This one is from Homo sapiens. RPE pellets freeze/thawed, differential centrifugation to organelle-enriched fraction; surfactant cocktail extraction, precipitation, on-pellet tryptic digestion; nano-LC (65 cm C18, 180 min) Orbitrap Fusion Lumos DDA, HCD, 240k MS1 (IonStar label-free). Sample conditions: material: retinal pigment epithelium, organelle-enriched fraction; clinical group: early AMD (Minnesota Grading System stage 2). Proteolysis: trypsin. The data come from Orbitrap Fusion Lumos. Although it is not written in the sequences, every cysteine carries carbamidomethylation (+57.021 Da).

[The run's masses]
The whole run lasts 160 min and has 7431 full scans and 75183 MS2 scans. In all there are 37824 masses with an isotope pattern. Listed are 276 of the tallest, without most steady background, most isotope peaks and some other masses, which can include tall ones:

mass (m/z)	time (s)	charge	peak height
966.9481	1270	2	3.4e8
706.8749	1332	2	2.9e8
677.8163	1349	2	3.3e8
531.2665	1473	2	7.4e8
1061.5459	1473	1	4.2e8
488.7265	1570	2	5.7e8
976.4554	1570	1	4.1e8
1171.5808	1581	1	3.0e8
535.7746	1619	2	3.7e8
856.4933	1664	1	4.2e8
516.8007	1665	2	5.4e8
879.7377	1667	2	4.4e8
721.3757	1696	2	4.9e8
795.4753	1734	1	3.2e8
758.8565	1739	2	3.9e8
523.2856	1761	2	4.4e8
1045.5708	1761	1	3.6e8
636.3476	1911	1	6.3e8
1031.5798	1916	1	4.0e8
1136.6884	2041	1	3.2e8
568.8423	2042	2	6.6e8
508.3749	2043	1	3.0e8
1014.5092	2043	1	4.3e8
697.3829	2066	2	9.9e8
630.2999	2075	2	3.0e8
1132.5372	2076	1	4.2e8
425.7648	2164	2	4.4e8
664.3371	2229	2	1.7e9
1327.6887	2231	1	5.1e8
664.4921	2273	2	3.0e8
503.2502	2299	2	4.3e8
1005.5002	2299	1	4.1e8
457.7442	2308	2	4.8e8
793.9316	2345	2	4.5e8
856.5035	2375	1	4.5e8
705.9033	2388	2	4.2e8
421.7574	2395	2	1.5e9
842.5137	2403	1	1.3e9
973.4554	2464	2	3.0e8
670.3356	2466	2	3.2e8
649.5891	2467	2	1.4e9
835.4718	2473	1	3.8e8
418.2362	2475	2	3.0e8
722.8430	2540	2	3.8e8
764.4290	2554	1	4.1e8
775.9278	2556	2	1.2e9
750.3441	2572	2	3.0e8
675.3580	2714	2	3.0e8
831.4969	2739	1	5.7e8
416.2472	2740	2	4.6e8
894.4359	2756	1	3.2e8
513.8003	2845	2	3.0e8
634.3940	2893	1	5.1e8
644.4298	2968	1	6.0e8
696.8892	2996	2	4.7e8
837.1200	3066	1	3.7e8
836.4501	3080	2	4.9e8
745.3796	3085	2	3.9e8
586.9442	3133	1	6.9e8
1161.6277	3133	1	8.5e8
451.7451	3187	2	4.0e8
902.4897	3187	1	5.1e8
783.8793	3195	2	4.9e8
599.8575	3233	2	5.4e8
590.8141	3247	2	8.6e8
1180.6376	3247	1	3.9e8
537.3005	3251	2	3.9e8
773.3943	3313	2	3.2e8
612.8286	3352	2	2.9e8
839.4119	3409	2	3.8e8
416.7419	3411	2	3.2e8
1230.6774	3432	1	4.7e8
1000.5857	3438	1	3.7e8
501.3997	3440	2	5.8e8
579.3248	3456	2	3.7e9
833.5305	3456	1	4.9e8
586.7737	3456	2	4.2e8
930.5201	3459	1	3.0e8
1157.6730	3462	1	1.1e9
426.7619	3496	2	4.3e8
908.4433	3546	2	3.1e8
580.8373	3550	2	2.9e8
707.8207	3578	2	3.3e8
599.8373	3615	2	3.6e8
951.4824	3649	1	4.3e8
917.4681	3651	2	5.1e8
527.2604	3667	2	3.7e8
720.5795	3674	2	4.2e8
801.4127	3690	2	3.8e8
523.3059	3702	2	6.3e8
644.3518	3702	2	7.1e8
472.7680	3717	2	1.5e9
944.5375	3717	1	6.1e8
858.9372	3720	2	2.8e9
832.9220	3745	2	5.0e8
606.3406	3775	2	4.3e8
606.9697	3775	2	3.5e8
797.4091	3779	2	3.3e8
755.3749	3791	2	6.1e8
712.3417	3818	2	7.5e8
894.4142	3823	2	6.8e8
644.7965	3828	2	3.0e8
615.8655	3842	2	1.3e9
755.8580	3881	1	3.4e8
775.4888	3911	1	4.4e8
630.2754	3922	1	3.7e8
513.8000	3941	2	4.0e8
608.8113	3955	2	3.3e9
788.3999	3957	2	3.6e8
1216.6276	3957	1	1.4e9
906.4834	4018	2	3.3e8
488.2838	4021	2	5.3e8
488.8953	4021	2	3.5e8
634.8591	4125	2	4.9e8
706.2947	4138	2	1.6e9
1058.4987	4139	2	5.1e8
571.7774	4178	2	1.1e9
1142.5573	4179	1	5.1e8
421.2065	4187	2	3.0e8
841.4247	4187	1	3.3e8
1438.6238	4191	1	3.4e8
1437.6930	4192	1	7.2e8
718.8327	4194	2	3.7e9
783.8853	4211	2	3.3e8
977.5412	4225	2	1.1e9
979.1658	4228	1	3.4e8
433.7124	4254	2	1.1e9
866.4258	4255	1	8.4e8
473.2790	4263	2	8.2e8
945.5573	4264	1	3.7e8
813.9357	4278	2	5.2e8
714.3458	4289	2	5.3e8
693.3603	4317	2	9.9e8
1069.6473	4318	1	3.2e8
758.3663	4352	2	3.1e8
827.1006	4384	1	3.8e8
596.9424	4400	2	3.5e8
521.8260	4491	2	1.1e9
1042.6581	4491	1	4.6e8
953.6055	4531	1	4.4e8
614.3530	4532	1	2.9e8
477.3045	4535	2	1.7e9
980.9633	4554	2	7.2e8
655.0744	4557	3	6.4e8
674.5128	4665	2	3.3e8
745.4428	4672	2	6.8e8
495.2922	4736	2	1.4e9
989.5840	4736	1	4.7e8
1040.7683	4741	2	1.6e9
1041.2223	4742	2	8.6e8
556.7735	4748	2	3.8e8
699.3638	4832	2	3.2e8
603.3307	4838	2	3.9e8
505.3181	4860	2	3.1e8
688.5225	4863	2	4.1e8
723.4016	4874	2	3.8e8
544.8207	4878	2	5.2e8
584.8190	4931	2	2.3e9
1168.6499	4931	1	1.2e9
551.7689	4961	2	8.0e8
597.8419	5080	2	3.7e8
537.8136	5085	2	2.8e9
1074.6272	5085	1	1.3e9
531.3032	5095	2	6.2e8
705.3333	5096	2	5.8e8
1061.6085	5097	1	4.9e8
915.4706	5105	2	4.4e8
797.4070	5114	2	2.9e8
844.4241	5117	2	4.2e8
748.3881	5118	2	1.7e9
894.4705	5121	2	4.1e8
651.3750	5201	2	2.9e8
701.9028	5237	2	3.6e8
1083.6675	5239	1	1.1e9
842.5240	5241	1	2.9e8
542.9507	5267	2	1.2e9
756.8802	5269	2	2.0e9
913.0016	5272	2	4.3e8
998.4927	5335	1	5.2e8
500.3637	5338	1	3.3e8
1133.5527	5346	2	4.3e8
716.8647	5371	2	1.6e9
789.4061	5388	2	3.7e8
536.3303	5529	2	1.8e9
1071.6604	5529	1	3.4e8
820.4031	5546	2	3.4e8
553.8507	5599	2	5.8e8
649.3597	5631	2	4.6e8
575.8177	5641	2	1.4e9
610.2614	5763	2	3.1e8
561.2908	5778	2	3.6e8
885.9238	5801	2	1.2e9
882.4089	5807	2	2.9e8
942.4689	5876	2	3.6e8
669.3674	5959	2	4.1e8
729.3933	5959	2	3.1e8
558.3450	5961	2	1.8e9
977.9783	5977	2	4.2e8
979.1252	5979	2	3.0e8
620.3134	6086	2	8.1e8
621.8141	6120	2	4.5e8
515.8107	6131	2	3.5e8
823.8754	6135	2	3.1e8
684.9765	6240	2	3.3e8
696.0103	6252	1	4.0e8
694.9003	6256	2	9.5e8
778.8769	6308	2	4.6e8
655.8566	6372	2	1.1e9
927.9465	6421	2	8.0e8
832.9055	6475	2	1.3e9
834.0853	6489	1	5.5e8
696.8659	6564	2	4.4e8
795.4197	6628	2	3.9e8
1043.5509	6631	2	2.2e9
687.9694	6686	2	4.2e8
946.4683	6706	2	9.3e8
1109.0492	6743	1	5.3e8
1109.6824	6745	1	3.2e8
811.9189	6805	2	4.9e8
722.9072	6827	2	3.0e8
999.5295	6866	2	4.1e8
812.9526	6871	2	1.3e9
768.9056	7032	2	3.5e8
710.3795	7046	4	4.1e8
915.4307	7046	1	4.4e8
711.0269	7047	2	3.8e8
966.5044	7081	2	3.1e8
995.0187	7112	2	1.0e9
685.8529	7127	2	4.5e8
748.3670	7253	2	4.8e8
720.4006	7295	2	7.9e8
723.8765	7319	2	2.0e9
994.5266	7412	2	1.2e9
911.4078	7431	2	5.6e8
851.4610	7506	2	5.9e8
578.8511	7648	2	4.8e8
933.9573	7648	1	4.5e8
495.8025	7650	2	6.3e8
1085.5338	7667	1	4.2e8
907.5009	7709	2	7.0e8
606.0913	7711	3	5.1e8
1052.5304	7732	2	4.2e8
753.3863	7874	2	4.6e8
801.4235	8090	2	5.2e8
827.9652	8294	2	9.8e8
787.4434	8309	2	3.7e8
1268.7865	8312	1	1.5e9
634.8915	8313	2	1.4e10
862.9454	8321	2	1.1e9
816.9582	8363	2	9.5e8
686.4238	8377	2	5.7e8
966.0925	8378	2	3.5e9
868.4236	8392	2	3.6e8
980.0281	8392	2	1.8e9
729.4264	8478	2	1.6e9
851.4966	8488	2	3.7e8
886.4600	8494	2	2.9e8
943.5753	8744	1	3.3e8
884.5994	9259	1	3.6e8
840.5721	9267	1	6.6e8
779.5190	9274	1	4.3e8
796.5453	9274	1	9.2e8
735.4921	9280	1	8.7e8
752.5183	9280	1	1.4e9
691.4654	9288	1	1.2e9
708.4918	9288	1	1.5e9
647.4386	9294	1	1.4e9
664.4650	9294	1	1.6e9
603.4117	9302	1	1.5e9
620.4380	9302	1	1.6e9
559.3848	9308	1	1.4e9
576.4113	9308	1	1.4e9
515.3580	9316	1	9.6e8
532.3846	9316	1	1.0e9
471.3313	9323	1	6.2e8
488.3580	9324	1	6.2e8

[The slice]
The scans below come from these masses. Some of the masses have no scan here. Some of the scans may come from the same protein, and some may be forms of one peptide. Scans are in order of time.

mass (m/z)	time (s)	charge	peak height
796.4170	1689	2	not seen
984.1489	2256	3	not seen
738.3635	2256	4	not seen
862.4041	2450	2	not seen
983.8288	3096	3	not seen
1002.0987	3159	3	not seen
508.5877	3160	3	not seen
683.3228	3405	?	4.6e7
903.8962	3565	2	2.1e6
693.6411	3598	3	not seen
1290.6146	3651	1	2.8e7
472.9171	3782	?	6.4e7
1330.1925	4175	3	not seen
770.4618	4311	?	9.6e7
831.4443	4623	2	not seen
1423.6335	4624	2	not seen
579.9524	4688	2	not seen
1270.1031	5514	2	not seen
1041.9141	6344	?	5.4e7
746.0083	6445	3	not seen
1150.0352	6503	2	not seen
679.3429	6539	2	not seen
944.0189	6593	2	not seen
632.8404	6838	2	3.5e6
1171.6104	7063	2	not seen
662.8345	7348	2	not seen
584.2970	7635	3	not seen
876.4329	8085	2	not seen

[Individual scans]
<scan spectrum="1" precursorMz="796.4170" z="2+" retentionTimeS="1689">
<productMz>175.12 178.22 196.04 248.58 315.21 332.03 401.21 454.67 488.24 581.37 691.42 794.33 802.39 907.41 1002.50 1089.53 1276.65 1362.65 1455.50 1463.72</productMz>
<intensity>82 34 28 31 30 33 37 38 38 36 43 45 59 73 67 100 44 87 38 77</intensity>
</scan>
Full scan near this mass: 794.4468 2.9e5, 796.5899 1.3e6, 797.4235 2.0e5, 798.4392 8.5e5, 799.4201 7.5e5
Assignments:
mz,ion
175.12,y1 +R
401.21,y3 +PE
488.24,y4 +S
802.39,y7 +SQV
1002.50,y9 +SI
1089.53,y10 +S
1362.65,y13 +SSV
1463.72,y14 +T
Peptide: KTSSVSSISQVSPER, 0.90
Source protein: Phosphatidylinositol 4-kinase alpha (PI4KA, P42356)

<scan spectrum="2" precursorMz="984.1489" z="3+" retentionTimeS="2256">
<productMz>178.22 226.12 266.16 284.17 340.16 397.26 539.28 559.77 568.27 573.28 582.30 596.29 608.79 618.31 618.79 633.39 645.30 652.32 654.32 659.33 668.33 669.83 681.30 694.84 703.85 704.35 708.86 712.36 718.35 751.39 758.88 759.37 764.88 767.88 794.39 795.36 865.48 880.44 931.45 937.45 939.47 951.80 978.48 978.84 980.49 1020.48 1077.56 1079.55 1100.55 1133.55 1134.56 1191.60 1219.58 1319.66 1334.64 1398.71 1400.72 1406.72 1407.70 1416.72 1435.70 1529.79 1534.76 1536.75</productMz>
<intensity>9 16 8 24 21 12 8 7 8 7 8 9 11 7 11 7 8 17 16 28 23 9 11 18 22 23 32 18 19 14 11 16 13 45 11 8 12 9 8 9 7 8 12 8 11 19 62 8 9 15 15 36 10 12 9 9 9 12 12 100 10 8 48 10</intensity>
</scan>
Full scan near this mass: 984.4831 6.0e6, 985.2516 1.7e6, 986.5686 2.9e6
Assignments:
mz,ion
284.17,y2 +HK
397.26,y3 +I
633.39,y5 +HV
865.48,y7 +MT
980.49,y8 +D
1077.56,y9 +P
539.28,y9²⁺
1191.60,y10 +N
1319.66,y11 +Q
1416.72,y12 +P
708.86,y12²⁺
1100.55,y20²⁺
652.32,b6
751.39,b7 +V
939.47,b9 +ST
582.30,b11²⁺ +HS
668.33,b13²⁺ +AT
703.85,b14²⁺ +A
1534.76,b15 +Q
767.88,b15²⁺
880.44,b17²⁺ +PQ
937.45,b18²⁺ +N
266.16,y2-H2O
1398.71,y12-H2O
573.28,b11-H2O²⁺
608.79,b12-H2O²⁺
659.33,b13-H2O²⁺
694.84,b14-H2O²⁺
758.88,b15-H2O²⁺
759.37,b15-NH3²⁺
1219.58,b23-NH3²⁺
978.48,parent-NH3³⁺
226.12,QP internal
340.16,PQN internal
704.35,b14²⁺ iso1
Peptide: VPGNFHVSTHSATAQPQNPDMTHVIHK, 0.99
Source protein: Endoplasmic reticulum-Golgi intermediate compartment protein 1 (ERGIC1, Q969X5)

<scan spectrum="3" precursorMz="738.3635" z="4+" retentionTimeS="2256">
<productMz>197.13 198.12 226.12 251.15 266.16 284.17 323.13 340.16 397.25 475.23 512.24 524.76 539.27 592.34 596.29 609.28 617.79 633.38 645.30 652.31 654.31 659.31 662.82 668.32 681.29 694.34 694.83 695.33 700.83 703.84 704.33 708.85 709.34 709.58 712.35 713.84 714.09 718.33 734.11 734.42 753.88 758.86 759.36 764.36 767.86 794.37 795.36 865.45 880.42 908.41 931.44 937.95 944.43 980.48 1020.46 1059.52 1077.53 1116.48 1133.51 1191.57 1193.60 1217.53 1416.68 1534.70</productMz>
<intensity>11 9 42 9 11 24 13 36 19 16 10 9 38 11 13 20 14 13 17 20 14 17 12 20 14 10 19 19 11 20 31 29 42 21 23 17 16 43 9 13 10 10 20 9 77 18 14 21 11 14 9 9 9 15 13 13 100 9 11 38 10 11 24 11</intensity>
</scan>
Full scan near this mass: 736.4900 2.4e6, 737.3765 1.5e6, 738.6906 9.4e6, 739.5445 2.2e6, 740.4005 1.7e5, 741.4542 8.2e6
The same neutral mass as scan 2, at another charge and at about the same time. The peaks in common include scan 2's b14²⁺, b15²⁺, y2, y3, y5, y8, y9²⁺ and y12²⁺.
Assignments:
mz,ion
284.17,y2 +HK
397.25,y3 +I
633.38,y5 +HV
734.42,y6 +T
865.45,y7 +M
980.48,y8 +D
1077.53,y9 +P
539.27,y9²⁺
1191.57,y10 +N
596.29,y10²⁺
1416.68,y12 +PQ
708.85,y12²⁺
937.95,y17²⁺
197.13,b2 +VP
652.31,b6
617.79,b12²⁺
668.32,b13²⁺ +T
703.84,b14²⁺ +A
1534.70,b15 +Q
767.86,b15²⁺
512.24,b15³⁺
880.42,b17²⁺ +PQ
266.16,y2-H2O
1059.52,y9-H2O
764.36,y13-NH3²⁺
1217.53,b12-NH3
609.28,b12-NH3²⁺
659.31,b13-H2O²⁺
694.83,b14-H2O²⁺
695.33,b14-NH3²⁺
758.86,b15-H2O²⁺
759.36,b15-NH3²⁺
734.11,parent-NH3⁴⁺
198.12,QP-CO internal
226.12,QP internal
251.15,IH internal
340.16,PQN internal
681.29,PDMTHV internal
704.33,b14²⁺ iso1
Peptide: VPGNFHVSTHSATAQPQNPDMTHVIHK, 0.99
Source protein: Endoplasmic reticulum-Golgi intermediate compartment protein 1 (ERGIC1, Q969X5)

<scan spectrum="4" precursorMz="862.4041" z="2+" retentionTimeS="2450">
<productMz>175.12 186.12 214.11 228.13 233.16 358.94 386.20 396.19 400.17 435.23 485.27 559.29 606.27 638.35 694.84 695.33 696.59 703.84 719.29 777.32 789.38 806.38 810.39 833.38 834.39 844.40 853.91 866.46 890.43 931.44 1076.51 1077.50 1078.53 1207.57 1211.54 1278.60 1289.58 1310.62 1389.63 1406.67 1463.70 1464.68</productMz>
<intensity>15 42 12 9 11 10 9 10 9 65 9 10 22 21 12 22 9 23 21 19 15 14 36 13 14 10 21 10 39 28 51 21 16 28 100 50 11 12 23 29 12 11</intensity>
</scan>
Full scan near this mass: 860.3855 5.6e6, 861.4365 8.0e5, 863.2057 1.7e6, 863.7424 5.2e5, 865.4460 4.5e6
Assignments:
mz,ion
175.12,y1 +R
435.23,y3 +PY
833.38,y7
1211.54,y11
606.27,y11²⁺
1310.62,y12 +V
228.13,b3 +GLG
1077.50,b12
1289.58,b14 +PD
396.19,b5-H2O
Peptide: GLGGEVPGSHQ(+0.98)GPDPYR, 0.85; alternatively none of these, 0.15
Source protein: Transmembrane protein 205 (TMEM205, Q6UW68)

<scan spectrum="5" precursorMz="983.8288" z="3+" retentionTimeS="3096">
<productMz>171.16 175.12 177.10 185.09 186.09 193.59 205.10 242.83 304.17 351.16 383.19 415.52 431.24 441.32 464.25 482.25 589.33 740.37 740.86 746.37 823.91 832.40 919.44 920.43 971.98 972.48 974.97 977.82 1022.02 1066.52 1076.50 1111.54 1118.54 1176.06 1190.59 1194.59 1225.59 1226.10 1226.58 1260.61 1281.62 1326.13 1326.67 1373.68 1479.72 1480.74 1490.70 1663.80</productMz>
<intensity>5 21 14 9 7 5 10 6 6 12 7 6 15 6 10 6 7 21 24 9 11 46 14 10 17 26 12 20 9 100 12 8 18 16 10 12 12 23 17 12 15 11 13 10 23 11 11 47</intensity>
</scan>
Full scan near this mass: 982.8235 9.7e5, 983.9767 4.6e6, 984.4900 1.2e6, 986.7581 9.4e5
Assignments:
mz,ion
175.12,y1 +R
431.24,y4 +QAG
746.37,y7 +LSD
1076.50,y10 +NSE
1260.61,y12 +AL
1373.68,y13 +L
1663.80,y15 +HH(+15.99)
832.40,y15²⁺
1226.10,y23²⁺
1326.13,y25²⁺ +SL
186.09,b2 +QG
823.91,y15-NH3²⁺
977.82,parent-H2O³⁺
Peptide: QGLSLVNGHVGHSHH(+15.99)LALNSELSDQAGR, 0.10; alternatively QGLSLVNGHVGHSH(+15.99)HLALNSELSDQAGR, 0.10; alternatively QGLSLVNGH(+15.99)VGHSHHLALNSELSDQAGR, 0.05; alternatively QGLSLVNGHVGH(+15.99)SHHLALNSELSDQAGR, 0.05; alternatively none of these, 0.70
Localization is not certain.
Source protein: Zinc transporter ZIP12 (SLC39A12, Q504Y0), if the peptide is right

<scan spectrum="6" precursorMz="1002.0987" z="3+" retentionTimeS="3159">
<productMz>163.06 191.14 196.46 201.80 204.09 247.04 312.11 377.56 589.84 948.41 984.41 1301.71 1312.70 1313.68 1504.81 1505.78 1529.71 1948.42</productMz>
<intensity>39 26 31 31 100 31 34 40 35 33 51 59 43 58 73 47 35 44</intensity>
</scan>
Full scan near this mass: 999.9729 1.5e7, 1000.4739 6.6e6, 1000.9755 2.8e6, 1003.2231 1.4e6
Assignments: no assignments
Peptide: no confident match

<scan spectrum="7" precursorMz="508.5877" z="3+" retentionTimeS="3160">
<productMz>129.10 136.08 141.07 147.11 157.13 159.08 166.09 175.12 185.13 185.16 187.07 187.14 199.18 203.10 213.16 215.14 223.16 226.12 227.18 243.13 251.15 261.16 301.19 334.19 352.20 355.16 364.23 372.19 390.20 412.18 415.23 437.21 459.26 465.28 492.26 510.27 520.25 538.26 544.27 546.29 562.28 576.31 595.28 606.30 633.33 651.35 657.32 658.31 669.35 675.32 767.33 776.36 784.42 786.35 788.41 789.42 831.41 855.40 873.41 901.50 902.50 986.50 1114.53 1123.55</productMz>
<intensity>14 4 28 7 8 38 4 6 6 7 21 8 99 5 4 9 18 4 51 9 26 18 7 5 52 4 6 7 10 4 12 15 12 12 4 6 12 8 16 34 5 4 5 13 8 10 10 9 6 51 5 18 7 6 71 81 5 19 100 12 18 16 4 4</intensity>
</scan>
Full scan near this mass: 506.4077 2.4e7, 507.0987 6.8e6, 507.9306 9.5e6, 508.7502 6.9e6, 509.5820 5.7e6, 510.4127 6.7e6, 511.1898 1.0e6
Assignments:
mz,ion
147.11,y1 +K
301.19,y3 +GP
415.23,y4 +N
544.27,y5 +E
776.36,y7 +TM
873.41,y8 +P
437.21,y8²⁺
986.50,y9 +I
1123.55,y10 +H
562.28,y10²⁺
669.35,y12²⁺ +TI
187.07,b2 +GE
538.26,b5 +TIH
651.35,b6 +I
129.10,y1-H2O
855.40,y8-H2O
520.25,b5-H2O
633.33,b6-H2O
159.08,a2
510.27,a5
334.19,TIH-H2O internal
352.20,TIH internal
364.23,IHI internal
465.28,TIHI internal
Peptide: GETIHIPTMENGPK, 0.99
Source protein: Branched-chain-amino-acid aminotransferase, cytosolic (BCAT1, P54687)
Apparently also in the isolation window: LLLEGVENK, charge 2, m/z 507.79; its peaks: b2 227.18, y2 261.16, y3 390.20, y5 546.29, y7 788.41, y8 901.50

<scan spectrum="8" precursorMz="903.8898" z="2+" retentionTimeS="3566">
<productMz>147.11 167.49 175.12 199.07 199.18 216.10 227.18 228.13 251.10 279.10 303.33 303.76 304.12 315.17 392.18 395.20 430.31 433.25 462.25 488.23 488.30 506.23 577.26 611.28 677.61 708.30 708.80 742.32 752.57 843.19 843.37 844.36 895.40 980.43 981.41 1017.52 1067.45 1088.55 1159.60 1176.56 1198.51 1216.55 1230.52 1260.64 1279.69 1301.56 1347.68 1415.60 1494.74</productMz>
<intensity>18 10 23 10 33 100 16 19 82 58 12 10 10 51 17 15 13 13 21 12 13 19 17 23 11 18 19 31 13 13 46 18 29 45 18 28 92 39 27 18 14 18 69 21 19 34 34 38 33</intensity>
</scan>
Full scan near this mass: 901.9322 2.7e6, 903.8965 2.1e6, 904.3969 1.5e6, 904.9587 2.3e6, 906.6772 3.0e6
Assignments:
mz,ion
175.12,y1 +R
395.20,y3 +YG
611.28,y5 +SE
742.32,y6 +M
843.37,y7 +T
980.43,y8 +H
1067.45,y9 +S
1230.52,y10 +Y
1301.56,y11 +A
1415.60,y12 +N
708.30,y12²⁺
279.10,b2 +DY
392.18,b3 +I
506.23,b4 +N
577.26,b5 +A
251.10,a2
228.13,IN internal
708.80,y12²⁺ iso1
Peptide: DYINAYSHTMSEYGR, 0.99
Source protein: Syntaxin-18 (STX18, Q9P2W9)

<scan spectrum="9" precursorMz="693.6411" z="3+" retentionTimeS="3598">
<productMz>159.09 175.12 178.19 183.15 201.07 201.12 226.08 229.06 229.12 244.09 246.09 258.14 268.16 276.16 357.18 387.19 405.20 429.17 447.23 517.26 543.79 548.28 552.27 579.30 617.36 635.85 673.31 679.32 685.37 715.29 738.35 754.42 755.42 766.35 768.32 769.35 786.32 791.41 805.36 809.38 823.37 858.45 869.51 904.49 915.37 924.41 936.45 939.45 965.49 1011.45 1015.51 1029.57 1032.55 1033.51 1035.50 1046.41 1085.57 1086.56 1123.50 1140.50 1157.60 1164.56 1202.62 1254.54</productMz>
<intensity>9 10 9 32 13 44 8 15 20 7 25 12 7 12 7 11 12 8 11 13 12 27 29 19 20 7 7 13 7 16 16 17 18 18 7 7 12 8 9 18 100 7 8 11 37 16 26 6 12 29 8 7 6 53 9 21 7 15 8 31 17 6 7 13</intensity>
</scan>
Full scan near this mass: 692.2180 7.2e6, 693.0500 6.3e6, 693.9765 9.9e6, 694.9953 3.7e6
Assignments:
mz,ion
175.12,y1 +R
447.23,y4 +ASN
548.28,y5 +T
679.32,y6 +M
766.35,y7 +S
823.37,y8 +G
936.45,y9 +I
1033.51,y10 +P
517.26,y10²⁺
1164.56,y11 +M
429.17,b4
715.29,b7 +SQA
786.32,b8 +A
915.37,b9 +E
1046.41,b10 +M
805.36,y8-H2O
1015.51,y10-H2O
768.32,b8-H2O
258.14,IGS internal
268.16,PIG internal
Peptide: SPEDSQAAEMPIGSMTASNR, 0.99
Source protein: Zinc transporter ZIP12 (SLC39A12, Q504Y0)
Apparently also in the isolation window: MNESDAWFEEK, charge 2, m/z 693.29; its peaks: b2 246.09, y2 276.16, y3 405.20, y4 552.27, y5 738.35, y6 809.38, y7 924.41, y8 1011.45

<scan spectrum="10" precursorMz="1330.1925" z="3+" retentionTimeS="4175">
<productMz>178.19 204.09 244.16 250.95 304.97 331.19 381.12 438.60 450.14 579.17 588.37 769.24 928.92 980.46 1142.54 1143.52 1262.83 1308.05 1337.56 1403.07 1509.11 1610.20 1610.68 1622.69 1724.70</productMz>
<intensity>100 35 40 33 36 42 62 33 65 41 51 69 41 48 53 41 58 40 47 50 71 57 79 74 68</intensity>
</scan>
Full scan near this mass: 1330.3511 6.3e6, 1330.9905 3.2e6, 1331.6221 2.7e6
Assignments: no assignments
Peptide: unassigned

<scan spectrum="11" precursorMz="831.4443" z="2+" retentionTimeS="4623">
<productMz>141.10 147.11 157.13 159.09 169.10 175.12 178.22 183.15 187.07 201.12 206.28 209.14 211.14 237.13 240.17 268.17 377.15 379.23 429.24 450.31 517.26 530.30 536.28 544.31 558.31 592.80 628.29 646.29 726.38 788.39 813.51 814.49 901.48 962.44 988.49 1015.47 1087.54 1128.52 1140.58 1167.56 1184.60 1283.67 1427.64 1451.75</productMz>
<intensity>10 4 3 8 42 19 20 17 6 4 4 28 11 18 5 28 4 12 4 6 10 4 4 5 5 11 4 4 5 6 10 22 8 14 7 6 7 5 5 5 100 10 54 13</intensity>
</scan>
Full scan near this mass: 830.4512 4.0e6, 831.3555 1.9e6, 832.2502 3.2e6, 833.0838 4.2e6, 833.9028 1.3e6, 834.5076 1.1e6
Assignments:
mz,ion
175.12,y1 +R
788.39,y7
901.48,y8 +L
1087.54,y10 +GE
1184.60,y11 +P
592.80,y11²⁺
1283.67,y12 +V
1451.75,y14 +PA
726.38,y14²⁺
211.14,b2 +PL
379.23,b4 +PA
1167.56,y11-NH3
183.15,a2
268.17,PAV internal
Peptide: PLPAVPGELTEATPNR, 0.90
Source protein: Alpha-N-acetylglucosaminidase (NAGLU, P54802)

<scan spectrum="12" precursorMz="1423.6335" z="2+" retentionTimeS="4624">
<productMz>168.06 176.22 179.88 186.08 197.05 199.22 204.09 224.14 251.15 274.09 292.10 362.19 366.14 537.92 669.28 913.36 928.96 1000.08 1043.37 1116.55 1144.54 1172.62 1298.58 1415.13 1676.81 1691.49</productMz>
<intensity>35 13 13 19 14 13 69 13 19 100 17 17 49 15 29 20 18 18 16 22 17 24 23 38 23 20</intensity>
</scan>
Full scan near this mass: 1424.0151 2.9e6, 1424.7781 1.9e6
Assignments:
mz,ion
1172.62,y10
1676.81,y14
1298.58,y22²⁺
251.15,b2 +HL
669.28,b6
913.36,b8 +ED
362.19,b3-H2O
1415.13,parent-NH3²⁺
Peptide: HLESSDEDEKMDEESAQIEEVLQR, 0.60; alternatively none of these, 0.40
Source protein: Utrophin (UTRN, P46939), if the peptide is right

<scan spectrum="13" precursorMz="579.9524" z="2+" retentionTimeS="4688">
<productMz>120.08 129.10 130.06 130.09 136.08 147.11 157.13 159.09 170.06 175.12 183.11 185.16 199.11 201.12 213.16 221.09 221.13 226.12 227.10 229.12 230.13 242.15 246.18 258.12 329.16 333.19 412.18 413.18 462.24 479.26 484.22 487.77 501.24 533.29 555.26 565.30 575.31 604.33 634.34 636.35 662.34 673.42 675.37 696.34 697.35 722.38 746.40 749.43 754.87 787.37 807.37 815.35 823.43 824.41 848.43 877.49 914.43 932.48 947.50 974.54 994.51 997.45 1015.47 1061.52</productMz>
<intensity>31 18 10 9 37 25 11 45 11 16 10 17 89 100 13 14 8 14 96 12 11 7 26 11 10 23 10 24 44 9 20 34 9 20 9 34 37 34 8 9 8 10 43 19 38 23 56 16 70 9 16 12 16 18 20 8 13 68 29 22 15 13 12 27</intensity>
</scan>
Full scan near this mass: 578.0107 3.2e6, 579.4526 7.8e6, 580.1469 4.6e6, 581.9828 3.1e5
Assignments: no assignments
Peptide: no confident match
Several fragments fit a peptide of similar m/z: DLDADREVTFLEASR, charge 3, m/z 579.62; its peaks: y1 175.12, b2 229.12, y3 333.19, y5 575.31, y6 722.38, b7 815.35, y7 823.43, b9 1015.47

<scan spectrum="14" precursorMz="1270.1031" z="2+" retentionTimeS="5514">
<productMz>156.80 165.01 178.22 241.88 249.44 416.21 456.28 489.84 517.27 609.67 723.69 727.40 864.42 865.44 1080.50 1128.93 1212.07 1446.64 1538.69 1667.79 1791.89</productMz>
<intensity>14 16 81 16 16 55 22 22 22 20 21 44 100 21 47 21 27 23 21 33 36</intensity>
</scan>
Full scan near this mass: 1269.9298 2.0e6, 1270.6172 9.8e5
Assignments:
mz,ion
864.42,y7
1080.50,y9 +SE
1538.69,y13
456.28,b5
Peptide: AILASESSIETEDLSEPEFQSTR, 0.60; alternatively none of these, 0.40
Source protein: KICSTOR complex protein SZT2 (SZT2, Q5T011), if the peptide is right

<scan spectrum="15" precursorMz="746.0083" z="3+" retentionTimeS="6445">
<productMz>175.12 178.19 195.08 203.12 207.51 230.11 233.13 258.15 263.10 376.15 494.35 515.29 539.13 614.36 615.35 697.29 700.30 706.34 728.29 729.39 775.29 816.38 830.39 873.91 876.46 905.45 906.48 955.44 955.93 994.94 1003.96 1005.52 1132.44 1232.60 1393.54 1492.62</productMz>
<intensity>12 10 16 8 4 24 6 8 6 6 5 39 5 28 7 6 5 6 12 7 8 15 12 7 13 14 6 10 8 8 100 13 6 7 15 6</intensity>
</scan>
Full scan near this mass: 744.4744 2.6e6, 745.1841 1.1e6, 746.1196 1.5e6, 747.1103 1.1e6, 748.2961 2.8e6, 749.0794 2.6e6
Assignments:
mz,ion
175.12,y1 +R
515.29,y5
258.15,y5²⁺
614.36,y6 +V
729.39,y7 +D
876.46,y8 +F
1005.52,y9 +E
816.38,y14²⁺
873.91,y15²⁺ +D
955.44,y16²⁺ +Y
1003.96,y17²⁺ +P
230.11,b2 +TQ
1132.44,b9
994.94,y17-H2O²⁺
263.10,FD internal
376.15,PYD internal
775.29,PYDVYD(+21.98) internal
Peptide: TQPYDVYDQVEFDVPVGSR plus a sodium ion in place of a proton (+21.982 Da), site not determined, 0.90
Source protein: NADH dehydrogenase [ubiquinone] iron-sulfur protein 2, mitochondrial (NDUFS2, O75306)

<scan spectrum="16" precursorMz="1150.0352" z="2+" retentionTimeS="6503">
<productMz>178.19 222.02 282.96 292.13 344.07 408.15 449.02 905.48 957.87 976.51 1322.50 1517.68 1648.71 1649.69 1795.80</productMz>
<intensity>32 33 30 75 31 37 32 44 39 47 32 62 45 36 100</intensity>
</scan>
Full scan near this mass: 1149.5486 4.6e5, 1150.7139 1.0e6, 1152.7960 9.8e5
Assignments:
mz,ion
905.48,y9
976.51,y10 +A
1517.68,y14
1648.71,y15 +M
1795.80,y16 +F
292.13,b3 +YGA
Peptide: YGALVFMDECHATGFLGPTGR, 0.90
Source protein: 2-amino-3-ketobutyrate coenzyme A ligase, mitochondrial (GCAT, O75600)

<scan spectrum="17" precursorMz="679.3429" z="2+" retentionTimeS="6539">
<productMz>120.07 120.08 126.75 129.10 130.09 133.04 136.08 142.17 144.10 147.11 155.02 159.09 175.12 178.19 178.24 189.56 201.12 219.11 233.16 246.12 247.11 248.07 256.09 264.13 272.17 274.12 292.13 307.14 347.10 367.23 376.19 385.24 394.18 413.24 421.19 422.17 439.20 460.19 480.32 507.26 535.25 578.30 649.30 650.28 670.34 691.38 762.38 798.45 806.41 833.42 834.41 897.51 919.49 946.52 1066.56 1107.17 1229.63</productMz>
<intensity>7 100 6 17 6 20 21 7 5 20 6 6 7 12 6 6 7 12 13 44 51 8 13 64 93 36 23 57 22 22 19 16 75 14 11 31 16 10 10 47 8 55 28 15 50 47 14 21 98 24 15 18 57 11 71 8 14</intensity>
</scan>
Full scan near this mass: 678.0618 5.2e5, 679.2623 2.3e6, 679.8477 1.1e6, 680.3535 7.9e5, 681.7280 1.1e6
Assignments:
mz,ion
147.11,y1 +K
307.14,y2 +C
394.18,y3 +S
507.26,y4 +L
578.30,y5 +A
691.38,y6 +L
806.41,y7 +D
919.49,y8 +L
1066.56,y9 +F
1229.63,y10 +Y
292.13,b2 +QY
439.20,b3 +F
129.10,y1-H2O
130.09,y1-NH3
274.12,b2-H2O
421.19,b3-H2O
422.17,b3-NH3
535.25,b4-NH3
649.30,b5-H2O
650.28,b5-NH3
762.38,b6-H2O
833.42,b7-H2O
834.41,b7-NH3
264.13,a2
670.34,parent-H2O²⁺
201.12,LS internal
248.07,SC internal
376.19,FLD internal
385.24,LALS internal
413.24,LDLA internal
120.08,immonium F
133.04,immonium C(cam)
136.08,immonium Y
Peptide: QYFLDLALSCK, 0.99
Source protein: Phospholipid-transporting ATPase IA (ATP8A1, Q9Y2Q0)

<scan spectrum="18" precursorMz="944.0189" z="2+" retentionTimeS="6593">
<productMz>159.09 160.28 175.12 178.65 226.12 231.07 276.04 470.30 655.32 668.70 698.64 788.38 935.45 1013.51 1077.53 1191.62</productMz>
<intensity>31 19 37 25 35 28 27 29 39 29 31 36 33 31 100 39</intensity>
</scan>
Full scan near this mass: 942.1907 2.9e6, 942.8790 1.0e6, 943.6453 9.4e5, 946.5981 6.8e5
Assignments:
mz,ion
175.12,y1 +R
655.32,y5
1077.53,y9
470.30,b5
226.12,b3-H2O
Peptide: VSGILVQLPLPDHVDER, 0.90
Source protein: Bifunctional methylenetetrahydrofolate dehydrogenase/cyclohydrolase 2, mitochondrial (MTHFD2L, Q9H903)

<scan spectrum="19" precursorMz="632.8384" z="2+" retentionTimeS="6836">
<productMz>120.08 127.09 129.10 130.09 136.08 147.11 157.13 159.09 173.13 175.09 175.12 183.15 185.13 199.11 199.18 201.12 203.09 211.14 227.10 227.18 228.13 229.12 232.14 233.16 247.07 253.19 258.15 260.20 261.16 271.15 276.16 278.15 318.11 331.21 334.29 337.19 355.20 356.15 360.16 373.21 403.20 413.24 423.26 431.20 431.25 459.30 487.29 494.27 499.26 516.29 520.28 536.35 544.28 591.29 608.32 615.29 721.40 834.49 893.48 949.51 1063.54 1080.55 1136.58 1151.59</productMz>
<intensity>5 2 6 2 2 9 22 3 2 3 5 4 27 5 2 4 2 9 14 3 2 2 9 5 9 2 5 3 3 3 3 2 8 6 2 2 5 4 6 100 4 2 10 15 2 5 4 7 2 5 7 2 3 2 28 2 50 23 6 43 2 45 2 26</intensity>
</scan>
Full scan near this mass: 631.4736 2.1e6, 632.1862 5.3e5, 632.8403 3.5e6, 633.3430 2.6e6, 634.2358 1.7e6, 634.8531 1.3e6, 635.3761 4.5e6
Assignments:
mz,ion
175.12,y1 +R
232.14,y2 +G
331.21,y3 +V
494.27,y4 +Y
608.32,y5 +N
721.40,y6 +L
834.49,y7 +I
949.51,y8 +D
1080.55,y9 +M
1151.59,y10 +A
185.13,b2 +IA
431.20,b4 +MD
544.28,b5 +I
591.29,y5-NH3
157.13,a2
403.20,a4
516.29,a5
175.09,AM-CO internal
199.18,IL-CO internal
201.12,DI-CO internal
203.09,AM internal
227.18,IL internal
228.13,LN internal
229.12,DI internal
247.07,MD internal
318.11,AMD internal
360.16,MDI internal
136.08,immonium Y
Peptide: IAMDILNYVGR, 0.99
Source protein: Afadin- and alpha-actinin-binding protein (SSX2IP, Q9Y2D8)

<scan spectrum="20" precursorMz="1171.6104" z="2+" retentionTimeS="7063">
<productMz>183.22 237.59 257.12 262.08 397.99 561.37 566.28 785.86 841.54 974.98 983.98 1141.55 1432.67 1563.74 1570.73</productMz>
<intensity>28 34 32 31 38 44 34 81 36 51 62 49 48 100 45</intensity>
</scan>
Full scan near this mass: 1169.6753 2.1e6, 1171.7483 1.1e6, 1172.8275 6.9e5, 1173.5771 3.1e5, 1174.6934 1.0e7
Assignments:
mz,ion
561.37,y5
566.28,b5
1141.55,b9
1432.67,b11 +YQ
983.98,b16-NH3²⁺
Peptide: PPIEEFHQYYQHIVTTLVK, 0.60; alternatively none of these, 0.40
Source protein: Prenylcysteine oxidase 1 (PCYOX1, Q9UHG3), if the peptide is right

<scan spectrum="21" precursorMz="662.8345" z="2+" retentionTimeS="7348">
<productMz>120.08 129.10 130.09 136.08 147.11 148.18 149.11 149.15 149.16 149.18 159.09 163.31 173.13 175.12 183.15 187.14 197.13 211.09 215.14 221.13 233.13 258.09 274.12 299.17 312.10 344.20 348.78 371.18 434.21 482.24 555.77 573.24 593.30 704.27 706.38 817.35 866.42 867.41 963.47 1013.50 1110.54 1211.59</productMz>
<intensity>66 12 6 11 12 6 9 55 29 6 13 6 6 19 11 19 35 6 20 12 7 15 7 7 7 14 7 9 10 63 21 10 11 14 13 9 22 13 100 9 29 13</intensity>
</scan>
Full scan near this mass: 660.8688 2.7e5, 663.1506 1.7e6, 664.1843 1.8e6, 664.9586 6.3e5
Assignments:
mz,ion
147.11,y1 +K
593.30,y5
706.38,y6 +I
866.42,y7 +C
963.47,y8 +P
482.24,y8²⁺
1110.54,y9 +F
555.77,y9²⁺
1211.59,y10 +T
215.14,b2 +IT
129.10,y1-H2O
130.09,y1-NH3
197.13,b2-H2O
344.20,b3-H2O
187.14,a2
573.24,PCISD internal
120.08,immonium F
Peptide: ITFPCISDMIK, 0.99
Source protein: Tyrosine-protein kinase Lyn (LYN, P07948)

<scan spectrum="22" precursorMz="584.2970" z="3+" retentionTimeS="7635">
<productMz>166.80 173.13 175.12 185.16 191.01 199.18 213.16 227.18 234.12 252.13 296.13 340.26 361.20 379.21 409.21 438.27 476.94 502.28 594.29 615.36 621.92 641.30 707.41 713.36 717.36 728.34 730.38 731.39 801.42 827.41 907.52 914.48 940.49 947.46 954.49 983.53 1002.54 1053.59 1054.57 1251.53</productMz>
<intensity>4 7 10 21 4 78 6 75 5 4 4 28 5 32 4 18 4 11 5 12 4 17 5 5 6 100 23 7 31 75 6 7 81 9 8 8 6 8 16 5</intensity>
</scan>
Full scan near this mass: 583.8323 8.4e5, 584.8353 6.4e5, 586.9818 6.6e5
Assignments:
mz,ion
175.12,y1 +R
502.28,y4 +NNV
615.36,y5 +L
801.42,y7 +AD
713.36,y6-NH3
983.53,y9-H2O
Peptide: MTELFQSLADLNNVR, 0.90
Source protein: Utrophin (UTRN, P46939)
Apparently also in the isolation window: LLLVSFDGFR, charge 2, m/z 583.83; its peaks: b2 227.18, b3 340.26, y3 379.21, y5 641.30, y6 728.34, y7 827.41, y8 940.49

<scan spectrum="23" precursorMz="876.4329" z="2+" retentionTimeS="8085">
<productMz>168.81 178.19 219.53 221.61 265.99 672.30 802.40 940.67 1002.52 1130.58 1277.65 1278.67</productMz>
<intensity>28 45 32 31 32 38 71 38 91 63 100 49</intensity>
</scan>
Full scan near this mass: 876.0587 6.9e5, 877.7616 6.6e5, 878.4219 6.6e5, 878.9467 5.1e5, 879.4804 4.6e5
Assignments:
mz,ion
802.40,y7
1002.52,y9 +SL
1130.58,y10 +Q
1277.65,y11 +F
Peptide: MTELFQSLADLN(+0.98)NVR, 0.50; alternatively MTELFQSLADLNN(+0.98)VR, 0.35; alternatively none of these, 0.15
Localization is not certain.
Source protein: Utrophin (UTRN, P46939)

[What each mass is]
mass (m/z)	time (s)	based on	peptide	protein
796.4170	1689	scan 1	KTSSVSSISQVSPER	PI4KA
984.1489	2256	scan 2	VPGNFHVSTHSATAQPQNPDMTHVIHK	ERGIC1
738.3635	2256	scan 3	VPGNFHVSTHSATAQPQNPDMTHVIHK	ERGIC1
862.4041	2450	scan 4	GLGGEVPGSHQ(+0.98)GPDPYR	TMEM205
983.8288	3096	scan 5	QGLSLVNGHVGHSHH(+15.99)LALNSELSDQAGR (only a guess)	SLC39A12, if the peptide is right
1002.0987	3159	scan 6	not assigned	-
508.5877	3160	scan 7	GETIHIPTMENGPK	BCAT1
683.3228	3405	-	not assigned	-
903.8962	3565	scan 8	DYINAYSHTMSEYGR	STX18
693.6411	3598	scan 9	SPEDSQAAEMPIGSMTASNR	SLC39A12
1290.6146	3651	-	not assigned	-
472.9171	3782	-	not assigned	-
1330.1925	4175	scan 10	not assigned	-
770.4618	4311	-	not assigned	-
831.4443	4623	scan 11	PLPAVPGELTEATPNR	NAGLU
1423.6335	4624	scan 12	HLESSDEDEKMDEESAQIEEVLQR (uncertain)	UTRN, if the peptide is right
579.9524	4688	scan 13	not assigned	-
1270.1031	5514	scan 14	AILASESSIETEDLSEPEFQSTR (uncertain)	SZT2, if the peptide is right
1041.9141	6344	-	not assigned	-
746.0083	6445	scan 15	TQPYDVYDQVEFDVPVGSR with a sodium ion in place of a proton (+21.982 Da); the site is not settled	NDUFS2
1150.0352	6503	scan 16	YGALVFMDECHATGFLGPTGR	GCAT
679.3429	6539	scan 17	QYFLDLALSCK	ATP8A1
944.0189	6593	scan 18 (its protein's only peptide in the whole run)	VSGILVQLPLPDHVDER	MTHFD2L (rests on one peptide)
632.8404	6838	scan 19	IAMDILNYVGR	SSX2IP
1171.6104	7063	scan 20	PPIEEFHQYYQHIVTTLVK (uncertain)	PCYOX1, if the peptide is right
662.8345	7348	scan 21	ITFPCISDMIK	LYN
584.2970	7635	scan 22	MTELFQSLADLNNVR	UTRN
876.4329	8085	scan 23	MTELFQSLADLN(+0.98)NVR (site uncertain)	UTRN